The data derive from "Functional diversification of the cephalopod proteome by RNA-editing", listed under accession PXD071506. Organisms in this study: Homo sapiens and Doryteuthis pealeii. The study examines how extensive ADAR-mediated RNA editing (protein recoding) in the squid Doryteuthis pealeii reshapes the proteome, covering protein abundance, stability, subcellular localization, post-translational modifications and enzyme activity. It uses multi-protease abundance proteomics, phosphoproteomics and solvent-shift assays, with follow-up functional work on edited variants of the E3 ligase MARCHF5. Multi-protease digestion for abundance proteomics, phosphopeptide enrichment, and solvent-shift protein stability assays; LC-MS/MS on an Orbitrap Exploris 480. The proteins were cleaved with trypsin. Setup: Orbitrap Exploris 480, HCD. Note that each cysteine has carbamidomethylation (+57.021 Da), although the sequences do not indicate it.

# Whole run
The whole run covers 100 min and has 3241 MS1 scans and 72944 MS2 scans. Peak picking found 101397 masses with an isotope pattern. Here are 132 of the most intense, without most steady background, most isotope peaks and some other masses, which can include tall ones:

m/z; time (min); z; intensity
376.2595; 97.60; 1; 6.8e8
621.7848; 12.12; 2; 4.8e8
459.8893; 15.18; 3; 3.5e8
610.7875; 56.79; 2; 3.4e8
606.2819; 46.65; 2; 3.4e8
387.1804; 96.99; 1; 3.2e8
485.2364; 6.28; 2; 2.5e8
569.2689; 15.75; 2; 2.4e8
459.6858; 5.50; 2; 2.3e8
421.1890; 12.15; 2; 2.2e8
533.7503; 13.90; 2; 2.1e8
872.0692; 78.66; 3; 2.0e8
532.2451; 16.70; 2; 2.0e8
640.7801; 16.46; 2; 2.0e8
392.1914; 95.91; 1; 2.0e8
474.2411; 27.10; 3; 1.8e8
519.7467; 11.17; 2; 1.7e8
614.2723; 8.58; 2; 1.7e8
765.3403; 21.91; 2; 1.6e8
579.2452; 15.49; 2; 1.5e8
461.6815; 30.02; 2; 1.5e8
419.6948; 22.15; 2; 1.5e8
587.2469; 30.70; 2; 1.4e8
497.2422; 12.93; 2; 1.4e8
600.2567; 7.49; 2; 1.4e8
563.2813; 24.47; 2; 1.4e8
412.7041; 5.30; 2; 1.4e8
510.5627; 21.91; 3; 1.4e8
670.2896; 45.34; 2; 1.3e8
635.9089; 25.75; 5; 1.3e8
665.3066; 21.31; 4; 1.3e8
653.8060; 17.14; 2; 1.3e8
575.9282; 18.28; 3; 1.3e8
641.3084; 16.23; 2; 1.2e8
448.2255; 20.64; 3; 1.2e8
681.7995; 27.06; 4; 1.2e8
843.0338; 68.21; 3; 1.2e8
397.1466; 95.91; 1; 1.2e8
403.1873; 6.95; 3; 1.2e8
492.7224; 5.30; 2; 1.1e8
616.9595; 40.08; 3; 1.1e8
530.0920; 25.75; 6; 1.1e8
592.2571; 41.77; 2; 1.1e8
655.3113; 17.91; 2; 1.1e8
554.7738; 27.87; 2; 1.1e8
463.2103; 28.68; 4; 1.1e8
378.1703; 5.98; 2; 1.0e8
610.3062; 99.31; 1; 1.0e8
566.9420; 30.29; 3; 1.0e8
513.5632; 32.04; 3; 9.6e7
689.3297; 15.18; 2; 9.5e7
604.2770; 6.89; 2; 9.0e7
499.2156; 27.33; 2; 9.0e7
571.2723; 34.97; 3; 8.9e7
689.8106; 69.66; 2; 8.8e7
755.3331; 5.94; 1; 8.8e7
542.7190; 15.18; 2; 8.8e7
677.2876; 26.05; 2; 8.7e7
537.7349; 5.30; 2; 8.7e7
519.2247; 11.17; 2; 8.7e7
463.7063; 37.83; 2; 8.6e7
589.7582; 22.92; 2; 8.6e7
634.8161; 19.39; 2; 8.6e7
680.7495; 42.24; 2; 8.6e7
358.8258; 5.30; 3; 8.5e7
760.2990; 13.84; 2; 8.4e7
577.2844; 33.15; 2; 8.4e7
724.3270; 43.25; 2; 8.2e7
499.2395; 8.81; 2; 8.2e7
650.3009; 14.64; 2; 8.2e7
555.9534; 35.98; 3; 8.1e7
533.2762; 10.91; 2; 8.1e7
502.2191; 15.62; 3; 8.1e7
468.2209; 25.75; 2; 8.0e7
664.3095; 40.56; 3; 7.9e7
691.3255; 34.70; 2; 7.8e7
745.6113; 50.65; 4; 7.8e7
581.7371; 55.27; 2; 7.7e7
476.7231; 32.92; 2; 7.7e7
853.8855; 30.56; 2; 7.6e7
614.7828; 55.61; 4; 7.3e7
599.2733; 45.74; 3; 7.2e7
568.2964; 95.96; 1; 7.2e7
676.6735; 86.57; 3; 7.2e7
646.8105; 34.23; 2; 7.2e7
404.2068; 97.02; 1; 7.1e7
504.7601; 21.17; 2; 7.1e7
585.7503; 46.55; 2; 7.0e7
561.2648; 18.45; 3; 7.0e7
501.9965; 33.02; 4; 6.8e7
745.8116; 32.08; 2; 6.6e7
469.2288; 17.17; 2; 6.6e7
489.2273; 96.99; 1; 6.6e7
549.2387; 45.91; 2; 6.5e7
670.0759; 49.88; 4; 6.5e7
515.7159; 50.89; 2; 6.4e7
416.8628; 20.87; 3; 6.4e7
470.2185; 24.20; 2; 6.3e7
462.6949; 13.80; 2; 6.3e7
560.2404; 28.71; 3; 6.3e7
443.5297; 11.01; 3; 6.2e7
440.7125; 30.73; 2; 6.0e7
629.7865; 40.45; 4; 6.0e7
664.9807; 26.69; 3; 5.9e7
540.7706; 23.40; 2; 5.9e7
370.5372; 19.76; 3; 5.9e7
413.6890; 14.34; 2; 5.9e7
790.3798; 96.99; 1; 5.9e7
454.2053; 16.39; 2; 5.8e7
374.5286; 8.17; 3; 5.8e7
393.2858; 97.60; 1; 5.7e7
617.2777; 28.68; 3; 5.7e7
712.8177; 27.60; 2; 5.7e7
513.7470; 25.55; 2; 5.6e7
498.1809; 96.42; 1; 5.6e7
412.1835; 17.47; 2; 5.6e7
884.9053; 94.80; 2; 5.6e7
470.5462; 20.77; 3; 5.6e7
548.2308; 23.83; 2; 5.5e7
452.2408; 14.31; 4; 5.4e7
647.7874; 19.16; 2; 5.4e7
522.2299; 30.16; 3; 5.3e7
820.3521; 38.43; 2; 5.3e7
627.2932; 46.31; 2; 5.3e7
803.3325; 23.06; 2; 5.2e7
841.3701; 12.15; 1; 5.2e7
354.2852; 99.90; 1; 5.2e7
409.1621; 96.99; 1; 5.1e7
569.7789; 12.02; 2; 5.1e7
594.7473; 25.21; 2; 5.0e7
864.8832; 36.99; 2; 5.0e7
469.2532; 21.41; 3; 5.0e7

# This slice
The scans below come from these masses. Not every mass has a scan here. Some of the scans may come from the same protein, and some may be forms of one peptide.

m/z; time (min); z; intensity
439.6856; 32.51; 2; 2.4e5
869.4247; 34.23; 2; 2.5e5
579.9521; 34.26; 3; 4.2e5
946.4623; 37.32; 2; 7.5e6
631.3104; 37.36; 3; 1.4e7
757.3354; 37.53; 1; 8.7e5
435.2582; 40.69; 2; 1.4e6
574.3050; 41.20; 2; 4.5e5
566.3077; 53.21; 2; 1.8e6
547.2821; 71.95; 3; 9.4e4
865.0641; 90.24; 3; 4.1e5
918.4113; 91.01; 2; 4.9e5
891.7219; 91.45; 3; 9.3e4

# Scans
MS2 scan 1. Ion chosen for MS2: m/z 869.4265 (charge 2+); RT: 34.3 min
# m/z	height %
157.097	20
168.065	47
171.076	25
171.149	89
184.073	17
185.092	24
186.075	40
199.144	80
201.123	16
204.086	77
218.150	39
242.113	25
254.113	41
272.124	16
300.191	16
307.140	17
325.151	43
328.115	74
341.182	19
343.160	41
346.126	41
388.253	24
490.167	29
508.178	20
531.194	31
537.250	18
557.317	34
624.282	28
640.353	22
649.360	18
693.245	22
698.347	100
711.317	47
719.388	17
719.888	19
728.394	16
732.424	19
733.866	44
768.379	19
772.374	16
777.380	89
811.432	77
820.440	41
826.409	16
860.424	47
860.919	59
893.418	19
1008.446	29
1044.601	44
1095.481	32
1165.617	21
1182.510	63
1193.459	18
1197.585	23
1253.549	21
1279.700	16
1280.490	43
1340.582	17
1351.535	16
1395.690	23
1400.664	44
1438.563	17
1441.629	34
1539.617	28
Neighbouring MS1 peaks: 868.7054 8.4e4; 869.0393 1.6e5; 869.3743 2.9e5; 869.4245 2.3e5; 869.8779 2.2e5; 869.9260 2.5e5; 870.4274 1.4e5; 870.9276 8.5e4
Proposed sequence: SPSAPSS[Phospho]PSKTTAAGIAK (90%)
Peak labels: 157.097: a2, 185.092: b2, 201.123: y2-NH3, 218.150: y2, 254.113: b3-H2O, 272.124: b3, 325.151: b4-H2O, 343.160: b4, 388.253: y4, 557.317: y12-H3PO4^2+, 649.360: y14-H3PO4^2+, 698.347: y14^2+, 728.394: y16-H3PO4^2+, 732.424: y8, 733.866: y15^2+, 768.379: y16-H2O^2+, 777.380: y16^2+, 820.440: prec-H3PO4^2+, 860.424: prec-H2O^2+, 860.919: prec-H2O^2+ isotope, 1044.601: y11, 1395.690: y14

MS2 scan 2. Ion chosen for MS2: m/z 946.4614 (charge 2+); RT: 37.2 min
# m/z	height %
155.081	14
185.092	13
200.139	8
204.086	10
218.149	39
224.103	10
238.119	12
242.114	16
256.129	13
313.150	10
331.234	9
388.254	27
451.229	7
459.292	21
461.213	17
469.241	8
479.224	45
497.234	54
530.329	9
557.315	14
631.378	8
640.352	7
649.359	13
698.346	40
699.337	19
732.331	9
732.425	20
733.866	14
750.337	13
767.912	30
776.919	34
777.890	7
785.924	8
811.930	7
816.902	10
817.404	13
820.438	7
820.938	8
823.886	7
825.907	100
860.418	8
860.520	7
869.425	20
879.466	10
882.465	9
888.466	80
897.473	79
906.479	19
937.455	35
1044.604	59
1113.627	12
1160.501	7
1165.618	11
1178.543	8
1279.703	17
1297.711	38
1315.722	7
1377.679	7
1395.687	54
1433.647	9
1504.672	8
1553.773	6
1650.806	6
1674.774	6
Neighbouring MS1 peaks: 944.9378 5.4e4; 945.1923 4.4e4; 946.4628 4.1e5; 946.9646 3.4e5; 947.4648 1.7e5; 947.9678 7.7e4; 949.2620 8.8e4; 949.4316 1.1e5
Relative to scan 1, this peptide measures about 154.07 Da heavier. The peaks in common include that scan's y2, y4, y8, y11, y14, y14^2+ and y15^2+. Moved by the same mass: scan 1's b4 to 497.234 (b6 here).
Proposed sequence: GPSPSAPSS[Phospho]PSKTTAAGIAK (99%)
Peak labels: 155.081: b2, 185.092: int. PS, 200.139: y2-H2O, 218.149: y2, 224.103: b3-H2O, 238.119: int. PSA-H2O, 242.114: b3, 256.129: int. PSA, 331.234: y3, 388.254: y4, 459.292: y5, 469.241: a6, 479.224: b6-H2O, 497.234: b6, 530.329: y6, 557.315: y12-H3PO4^2+, 631.378: y7, 649.359: y14-H3PO4^2+, 698.346: y14^2+, 732.425: y8, 733.866: y15^2+, 750.337: b9-H3PO4, 776.919: y17-H3PO4^2+, 816.902: y17-H2O^2+, 817.404: y17-H2O^2+ isotope, 820.438: y18-H3PO4^2+, 820.938: y18-H3PO4^2+ isotope, 825.907: y17^2+, 860.418: y18-H2O^2+, 860.520: y9, 869.425: y18^2+, 897.473: prec-H3PO4^2+, 937.455: prec-H2O^2+, 1044.604: y11, 1113.627: y12-H3PO4, 1160.501: b12, 1297.711: y14-H3PO4, 1377.679: y14-H2O, 1395.687: y14, 1504.672: b16, 1650.806: y17, 1674.774: b18

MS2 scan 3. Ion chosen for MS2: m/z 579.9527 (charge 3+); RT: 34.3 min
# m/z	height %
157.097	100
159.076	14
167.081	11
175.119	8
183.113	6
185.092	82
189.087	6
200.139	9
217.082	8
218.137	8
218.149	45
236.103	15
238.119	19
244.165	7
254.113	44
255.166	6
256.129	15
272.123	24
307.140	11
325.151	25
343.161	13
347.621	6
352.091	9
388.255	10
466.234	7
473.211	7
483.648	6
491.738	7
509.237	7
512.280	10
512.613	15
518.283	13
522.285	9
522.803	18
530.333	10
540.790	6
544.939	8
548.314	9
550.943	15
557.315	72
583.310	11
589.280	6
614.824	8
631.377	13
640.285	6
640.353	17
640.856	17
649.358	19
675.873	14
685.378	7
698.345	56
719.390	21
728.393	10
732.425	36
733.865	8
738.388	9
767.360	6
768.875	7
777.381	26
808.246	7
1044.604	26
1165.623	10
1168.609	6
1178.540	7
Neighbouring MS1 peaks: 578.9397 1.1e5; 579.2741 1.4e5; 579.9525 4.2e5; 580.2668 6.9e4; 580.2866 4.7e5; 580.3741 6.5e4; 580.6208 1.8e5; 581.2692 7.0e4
Same neutral mass as scan 1, at another charge and at about the same time. The peaks in common include that scan's b4, y2, y4, y8, y11, y14^2+, y15^2+ and y16^2+.
Proposed sequence: SPSAPSS[Phospho]PSKTTAAGIAK (98%)
Peak labels: 157.097: a2, 159.076: int. SA, 167.081: b2-H2O, 185.092: b2, 200.139: y2-H2O, 218.149: y2, 238.119: int. PSA-H2O, 254.113: b3-H2O, 256.129: int. PSA, 272.123: b3, 325.151: b4-H2O, 343.161: b4, 352.091: int. PSS[Phospho], 388.255: y4, 509.237: b6-H2O, 522.803: y11^2+, 530.333: y6, 550.943: y17^3+, 557.315: y12-H3PO4^2+, 631.377: y7, 640.285: b13^2+, 649.358: y14-H3PO4^2+, 698.345: y14^2+, 728.393: y16-H3PO4^2+, 732.425: y8, 733.865: y15^2+, 777.381: y16^2+, 1044.604: y11

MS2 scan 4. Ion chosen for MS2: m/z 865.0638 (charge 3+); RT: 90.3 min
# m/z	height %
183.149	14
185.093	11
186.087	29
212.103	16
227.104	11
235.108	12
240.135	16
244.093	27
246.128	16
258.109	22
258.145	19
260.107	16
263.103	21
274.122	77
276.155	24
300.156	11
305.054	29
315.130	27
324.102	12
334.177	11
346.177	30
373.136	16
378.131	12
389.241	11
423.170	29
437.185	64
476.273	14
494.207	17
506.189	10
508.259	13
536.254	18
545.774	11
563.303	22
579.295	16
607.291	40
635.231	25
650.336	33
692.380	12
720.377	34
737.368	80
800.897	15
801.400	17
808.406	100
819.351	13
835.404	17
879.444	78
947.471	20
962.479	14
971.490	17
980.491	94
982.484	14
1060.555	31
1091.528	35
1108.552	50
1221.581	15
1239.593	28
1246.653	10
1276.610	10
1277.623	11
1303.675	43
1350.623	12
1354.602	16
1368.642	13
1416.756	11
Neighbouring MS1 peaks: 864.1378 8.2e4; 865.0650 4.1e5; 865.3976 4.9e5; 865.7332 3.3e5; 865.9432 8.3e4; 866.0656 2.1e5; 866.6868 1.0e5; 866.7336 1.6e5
Proposed sequence: LCYVALDFDQEMQTAASSSSLEK (99%)
Peak labels: 235.108: int. DF-CO, 244.093: int. DQ, 246.128: a2, 258.109: int. QE, 258.145: y2-H2O, 260.107: int. MQ, 263.103: int. DF, 274.122: b2, 276.155: y2, 300.156: int. ALD, 324.102: int. CY, 334.177: int. YVA, 373.136: int. DQE, 378.131: int. DFD, 389.241: y3, 423.170: int. CYV, 437.185: b3, 476.273: y4, 494.207: int. CYVA, 506.189: int. DFDQ, 508.259: a4, 536.254: b4, 545.774: y11-H2O^2+, 563.303: y5, 579.295: a5, 607.291: b5, 650.336: y6, 692.380: a6, 720.377: b6, 737.368: y7, 808.406: y8, 835.404: b7, 879.444: y9, 962.479: y10-H2O, 980.491: y10, 1091.528: y11-NH3, 1108.552: y11, 1221.581: y12-H2O, 1239.593: y12, 1350.623: y13-H2O, 1354.602: b11, 1368.642: y13

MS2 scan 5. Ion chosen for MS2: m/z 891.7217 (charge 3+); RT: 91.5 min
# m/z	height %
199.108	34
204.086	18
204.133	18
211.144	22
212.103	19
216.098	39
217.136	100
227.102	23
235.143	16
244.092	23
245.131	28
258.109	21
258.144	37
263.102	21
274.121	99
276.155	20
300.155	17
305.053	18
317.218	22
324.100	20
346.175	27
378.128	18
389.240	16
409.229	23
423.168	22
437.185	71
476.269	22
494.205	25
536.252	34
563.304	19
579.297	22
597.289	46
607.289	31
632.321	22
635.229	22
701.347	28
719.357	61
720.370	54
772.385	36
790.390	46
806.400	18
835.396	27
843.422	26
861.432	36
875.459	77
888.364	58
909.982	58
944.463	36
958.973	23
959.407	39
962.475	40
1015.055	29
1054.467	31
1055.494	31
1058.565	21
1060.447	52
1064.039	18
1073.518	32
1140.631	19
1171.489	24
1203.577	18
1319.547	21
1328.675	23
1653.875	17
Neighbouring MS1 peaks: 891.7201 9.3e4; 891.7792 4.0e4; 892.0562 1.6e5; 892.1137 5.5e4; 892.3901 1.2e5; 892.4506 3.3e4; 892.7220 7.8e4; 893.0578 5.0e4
Compared with scan 4, the neutral mass is about 79.97 Da heavier. Recurring here: scan 4's b4, b5, b6, b7, y2, y3, y4 and y5. Moved by the same mass: scan 4's y8 to 888.364, y9 to 959.407, y10 to 1060.447, y12 to 1319.547.
Proposed sequence: LCYVALDFDQEMQTAASS[Phospho]SSLEK (90%); LCYVALDFDQEMQTAAS[Phospho]SSSLEK (5%)
The doubt is over which residue is modified.
Peak labels under the best match: 216.098: int. DQ-CO, 244.092: int. DQ, 258.109: int. QE, 258.144: y2-H2O, 263.102: int. DF, 274.121: b2, 276.155: y2, 300.155: int. ALD, 324.100: int. CY, 378.128: int. DFD, 389.240: y3, 423.168: int. CYV, 437.185: b3, 476.269: y4, 494.205: int. CYVA, 536.252: b4, 563.304: y5, 579.297: a5, 607.289: b5, 632.321: y6-H3PO4, 719.357: y7-H3PO4, 720.370: b6, 790.390: y8-H3PO4, 835.396: b7, 861.432: y9-H3PO4, 888.364: y8, 959.407: y9, 962.475: y10-H3PO4, 1060.447: y10, 1171.489: y11-NH3, 1319.547: y12

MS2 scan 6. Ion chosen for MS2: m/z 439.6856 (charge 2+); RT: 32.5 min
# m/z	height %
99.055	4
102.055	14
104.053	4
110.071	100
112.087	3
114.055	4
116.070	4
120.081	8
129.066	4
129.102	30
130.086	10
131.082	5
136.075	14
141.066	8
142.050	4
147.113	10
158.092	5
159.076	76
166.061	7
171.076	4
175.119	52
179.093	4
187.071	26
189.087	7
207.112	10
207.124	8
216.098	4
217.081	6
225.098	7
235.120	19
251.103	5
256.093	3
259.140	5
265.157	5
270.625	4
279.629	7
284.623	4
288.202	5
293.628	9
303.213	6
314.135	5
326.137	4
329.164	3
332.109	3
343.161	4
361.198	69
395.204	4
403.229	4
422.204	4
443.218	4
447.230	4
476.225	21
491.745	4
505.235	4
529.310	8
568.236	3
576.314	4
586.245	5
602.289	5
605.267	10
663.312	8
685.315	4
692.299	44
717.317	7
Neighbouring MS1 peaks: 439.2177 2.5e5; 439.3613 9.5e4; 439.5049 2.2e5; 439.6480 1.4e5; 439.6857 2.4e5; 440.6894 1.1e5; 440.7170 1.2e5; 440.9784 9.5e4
Proposed sequence: DASEDWR (80%)
Peak labels: 102.055: E immonium, 112.087: R-NH3 immonium, 158.092: y1-NH3, 159.076: a2, 175.119: y1, 187.071: b2, 189.087: int. SE-CO, 217.081: int. SE, 256.093: b3-H2O, 332.109: int. SED, 361.198: y2, 476.225: y3, 605.267: y4, 692.299: y5

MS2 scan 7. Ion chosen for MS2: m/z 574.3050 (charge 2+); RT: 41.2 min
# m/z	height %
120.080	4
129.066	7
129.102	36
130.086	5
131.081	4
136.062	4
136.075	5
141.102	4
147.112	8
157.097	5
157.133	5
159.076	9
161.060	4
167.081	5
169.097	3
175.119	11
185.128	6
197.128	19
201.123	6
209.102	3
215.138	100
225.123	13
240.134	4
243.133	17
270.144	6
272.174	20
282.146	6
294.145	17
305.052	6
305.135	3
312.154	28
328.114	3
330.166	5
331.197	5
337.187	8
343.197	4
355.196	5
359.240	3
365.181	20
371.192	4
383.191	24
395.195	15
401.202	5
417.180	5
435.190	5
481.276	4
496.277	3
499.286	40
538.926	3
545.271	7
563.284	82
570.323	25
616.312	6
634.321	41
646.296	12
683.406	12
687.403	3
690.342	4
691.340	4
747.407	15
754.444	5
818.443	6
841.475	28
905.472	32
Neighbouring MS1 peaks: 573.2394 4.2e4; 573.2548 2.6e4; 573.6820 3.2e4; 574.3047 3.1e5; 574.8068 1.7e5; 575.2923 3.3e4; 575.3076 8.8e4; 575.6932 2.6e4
Proposed sequence: EISALAPATM[Oxidation]K (99%)
Peak labels: 129.102: y1-H2O, 130.086: y1-NH3, 131.081: int. SA-CO, 141.102: int. AP-CO, 147.112: y1, 157.133: int. AL-CO, 159.076: int. SA, 169.097: int. AP, 185.128: int. AL, 201.123: int. IS, 215.138: a2, 225.123: b2-H2O, 240.134: int. APA, 243.133: b2, 270.144: int. PAT, 282.146: y5^2+, 294.145: y2, 312.154: b3-H2O, 330.166: b3, 331.197: y3-CH4SO, 343.197: int. SALA, 383.191: b4-H2O, 395.195: y3, 401.202: b4, 417.180: int. PATM[Oxidation], 496.277: b5-H2O, 499.286: y5-CH4SO, 545.271: y5-H2O, 563.284: y5, 570.323: y6-CH4SO, 616.312: y6-H2O, 634.321: y6, 683.406: y7-CH4SO, 747.407: y7, 754.444: y8-CH4SO, 818.443: y8, 841.475: y9-CH4SO, 905.472: y9

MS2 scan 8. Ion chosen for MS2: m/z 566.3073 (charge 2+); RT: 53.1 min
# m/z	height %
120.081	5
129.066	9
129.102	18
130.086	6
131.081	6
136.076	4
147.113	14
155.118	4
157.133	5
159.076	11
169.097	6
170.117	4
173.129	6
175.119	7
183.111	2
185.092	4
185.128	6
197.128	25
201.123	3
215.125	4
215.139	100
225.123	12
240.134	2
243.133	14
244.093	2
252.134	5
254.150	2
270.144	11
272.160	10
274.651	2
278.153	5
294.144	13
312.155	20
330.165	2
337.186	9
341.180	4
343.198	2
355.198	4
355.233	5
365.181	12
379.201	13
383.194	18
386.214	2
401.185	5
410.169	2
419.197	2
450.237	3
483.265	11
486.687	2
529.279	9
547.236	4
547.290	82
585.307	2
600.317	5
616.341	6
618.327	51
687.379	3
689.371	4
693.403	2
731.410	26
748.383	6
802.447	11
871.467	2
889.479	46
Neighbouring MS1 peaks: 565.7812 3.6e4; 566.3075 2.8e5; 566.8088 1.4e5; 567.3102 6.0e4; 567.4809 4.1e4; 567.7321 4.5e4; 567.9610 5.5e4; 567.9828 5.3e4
Compared with scan 7, the neutral mass is about 16.00 Da lighter. Recurring here: that scan's b2, b3 and y1. Moved by the same mass: that scan's y2 to 278.153, y3 to 379.201, y5 to 547.290, y6 to 618.327, y7 to 731.410.
Proposed sequence: EISALAPATMK (99%)
Peak labels: 129.102: y1-H2O, 130.086: y1-NH3, 131.081: int. SA-CO, 147.113: y1, 157.133: int. AL-CO, 159.076: int. SA, 169.097: int. AP, 173.129: int. IS-CO, 183.111: int. IS-H2O, 185.128: int. AL, 201.123: int. IS, 215.139: a2, 225.123: b2-H2O, 240.134: int. APA, 243.133: b2, 252.134: int. PAT-H2O, 254.150: int. ISA-H2O, 270.144: int. PAT, 272.160: int. ISA, 278.153: y2, 312.155: b3-H2O, 330.165: b3, 341.180: int. APAT, 343.198: int. SALA, 379.201: y3, 383.194: b4-H2O, 401.185: int. PATM, 450.237: y4, 529.279: y5-H2O, 547.290: y5, 600.317: y6-H2O, 618.327: y6, 731.410: y7, 802.447: y8, 871.467: y9-H2O, 889.479: y9

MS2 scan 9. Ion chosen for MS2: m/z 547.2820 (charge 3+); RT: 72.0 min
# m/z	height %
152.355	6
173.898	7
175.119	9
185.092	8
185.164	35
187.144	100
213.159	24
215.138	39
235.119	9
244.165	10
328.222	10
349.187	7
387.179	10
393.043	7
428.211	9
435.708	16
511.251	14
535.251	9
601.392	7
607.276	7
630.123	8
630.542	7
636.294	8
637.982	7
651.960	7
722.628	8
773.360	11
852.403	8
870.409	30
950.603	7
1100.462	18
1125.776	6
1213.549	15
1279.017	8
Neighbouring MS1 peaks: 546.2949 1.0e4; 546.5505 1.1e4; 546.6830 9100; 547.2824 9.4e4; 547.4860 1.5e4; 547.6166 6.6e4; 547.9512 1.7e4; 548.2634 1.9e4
Proposed sequence: TLLVIDDPHTDWSK (99%)
Peak labels: 185.164: int. LV-CO, 187.144: a2, 213.159: int. LV, 215.138: b2, 235.119: int. PH, 328.222: b3, 387.179: y6^2+, 435.708: y7^2+, 535.251: y4, 607.276: y10^2+, 636.294: y5, 773.360: y6, 852.403: y7-H2O, 870.409: y7, 1100.462: y9, 1213.549: y10

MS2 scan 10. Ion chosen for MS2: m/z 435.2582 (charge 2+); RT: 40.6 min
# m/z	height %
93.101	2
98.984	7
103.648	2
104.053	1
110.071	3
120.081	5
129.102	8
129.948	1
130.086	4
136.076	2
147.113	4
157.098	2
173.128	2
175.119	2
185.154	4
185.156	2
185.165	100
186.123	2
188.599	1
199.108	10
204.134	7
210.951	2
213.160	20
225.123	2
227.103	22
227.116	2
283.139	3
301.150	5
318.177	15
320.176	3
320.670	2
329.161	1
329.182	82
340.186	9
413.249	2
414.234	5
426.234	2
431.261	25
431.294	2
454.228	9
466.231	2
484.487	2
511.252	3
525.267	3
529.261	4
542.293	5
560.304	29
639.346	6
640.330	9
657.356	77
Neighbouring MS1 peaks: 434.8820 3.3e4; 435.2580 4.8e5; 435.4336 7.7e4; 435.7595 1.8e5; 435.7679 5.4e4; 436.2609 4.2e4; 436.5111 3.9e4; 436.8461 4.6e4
Proposed sequence: VIPELNGK (95%)
Peak labels: 129.102: y1-H2O, 130.086: y1-NH3, 147.113: y1, 185.165: a2, 186.123: y2-H2O, 199.108: int. PE-CO, 204.134: y2, 213.160: b2, 227.103: int. PE, 301.150: y3-NH3, 318.177: y3, 320.176: y6-H2O^2+, 320.670: y6-NH3^2+, 329.182: y6^2+, 340.186: int. IPE, 413.249: y4-H2O, 414.234: y4-NH3, 431.261: y4, 454.228: int. PELN, 511.252: int. PELNG, 542.293: y5-H2O, 560.304: y5, 639.346: y6-H2O, 640.330: y6-NH3, 657.356: y6

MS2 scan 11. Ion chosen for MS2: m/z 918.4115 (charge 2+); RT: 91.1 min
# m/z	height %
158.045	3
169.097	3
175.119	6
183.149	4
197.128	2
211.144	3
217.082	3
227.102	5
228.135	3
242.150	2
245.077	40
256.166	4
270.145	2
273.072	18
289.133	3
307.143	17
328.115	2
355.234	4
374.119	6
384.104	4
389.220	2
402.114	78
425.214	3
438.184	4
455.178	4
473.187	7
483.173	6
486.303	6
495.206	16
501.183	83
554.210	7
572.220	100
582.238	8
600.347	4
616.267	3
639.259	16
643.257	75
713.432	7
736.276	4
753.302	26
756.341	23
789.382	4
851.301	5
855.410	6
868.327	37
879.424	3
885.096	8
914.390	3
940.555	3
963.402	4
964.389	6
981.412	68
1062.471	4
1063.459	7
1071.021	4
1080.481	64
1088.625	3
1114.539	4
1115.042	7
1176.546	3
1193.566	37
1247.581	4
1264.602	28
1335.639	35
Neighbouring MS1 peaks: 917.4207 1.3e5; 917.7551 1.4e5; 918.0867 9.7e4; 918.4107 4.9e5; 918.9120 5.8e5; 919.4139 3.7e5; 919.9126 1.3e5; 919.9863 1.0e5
Proposed sequence: [Acetyl]-DDEVAALVIDNGSGMCK (99%)
Peak labels: 158.045: b1, 242.150: int. VAA, 245.077: a2, 256.166: int. AAL, 273.072: b2, 289.133: y2-H2O, 307.143: y2, 355.234: int. VAAL, 374.119: a3, 384.104: b3-H2O, 402.114: b3, 438.184: y3, 473.187: a4, 483.173: b4-H2O, 495.206: y4, 501.183: b4, 554.210: b5-H2O, 572.220: b5, 582.238: y5, 639.259: y6, 643.257: b6, 736.276: y7-NH3, 753.302: y7, 756.341: b7, 851.301: y8-NH3, 855.410: b8, 868.327: y8, 963.402: y9-H2O, 964.389: y9-NH3, 981.412: y9, 1062.471: y10-H2O, 1063.459: y10-NH3, 1080.481: y10, 1176.546: y11-NH3, 1193.566: y11, 1247.581: y12-NH3, 1264.602: y12, 1335.639: y13

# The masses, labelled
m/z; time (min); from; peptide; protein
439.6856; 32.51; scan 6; DASEDWR (uncertain); Synapsin-1 (O76323), if the peptide is right
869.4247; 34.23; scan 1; SPSAPSS[Phospho]PSKTTAAGIAK; Synapsin-1 (O76323)
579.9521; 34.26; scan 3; SPSAPSS[Phospho]PSKTTAAGIAK; Synapsin-1 (O76323)
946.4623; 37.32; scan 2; GPSPSAPSS[Phospho]PSKTTAAGIAK; Synapsin-1 (O76323)
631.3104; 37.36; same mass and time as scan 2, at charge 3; GPSPSAPSS[Phospho]PSKTTAAGIAK; Synapsin-1 (O76323)
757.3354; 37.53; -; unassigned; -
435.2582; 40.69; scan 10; VIPELNGK; GAPDH
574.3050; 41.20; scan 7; EISALAPATM[Oxidation]K; Beta actin (A4D0I0)
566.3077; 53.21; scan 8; EISALAPATMK; Beta actin (A4D0I0)
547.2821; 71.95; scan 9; TLLVIDDPHTDWSK; Synapsin-1 (O76323)
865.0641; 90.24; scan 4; LCYVALDFDQEMQTAASSSSLEK; Beta actin (A4D0I0)
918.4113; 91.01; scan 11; [Acetyl]-DDEVAALVIDNGSGMCK; Beta actin (A4D0I0)
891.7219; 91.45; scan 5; LCYVALDFDQEMQTAASS[Phospho]SSLEK (site uncertain); Beta actin (A4D0I0)

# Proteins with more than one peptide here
- Scans 1, 2, 3 and 9: 3 peptides of Synapsin-1 (O76323, Doryteuthis pealeii). These scans cover residues 58-77 and 94-107 of its 503 residues. Scan 6 may belong here too.
- Scans 4, 5, 7, 8 and 11: 3 peptides of Beta actin (A4D0I0, Doryteuthis pealeii). These scans cover residues 2-18, 216-238 and 316-326 of its 375 residues.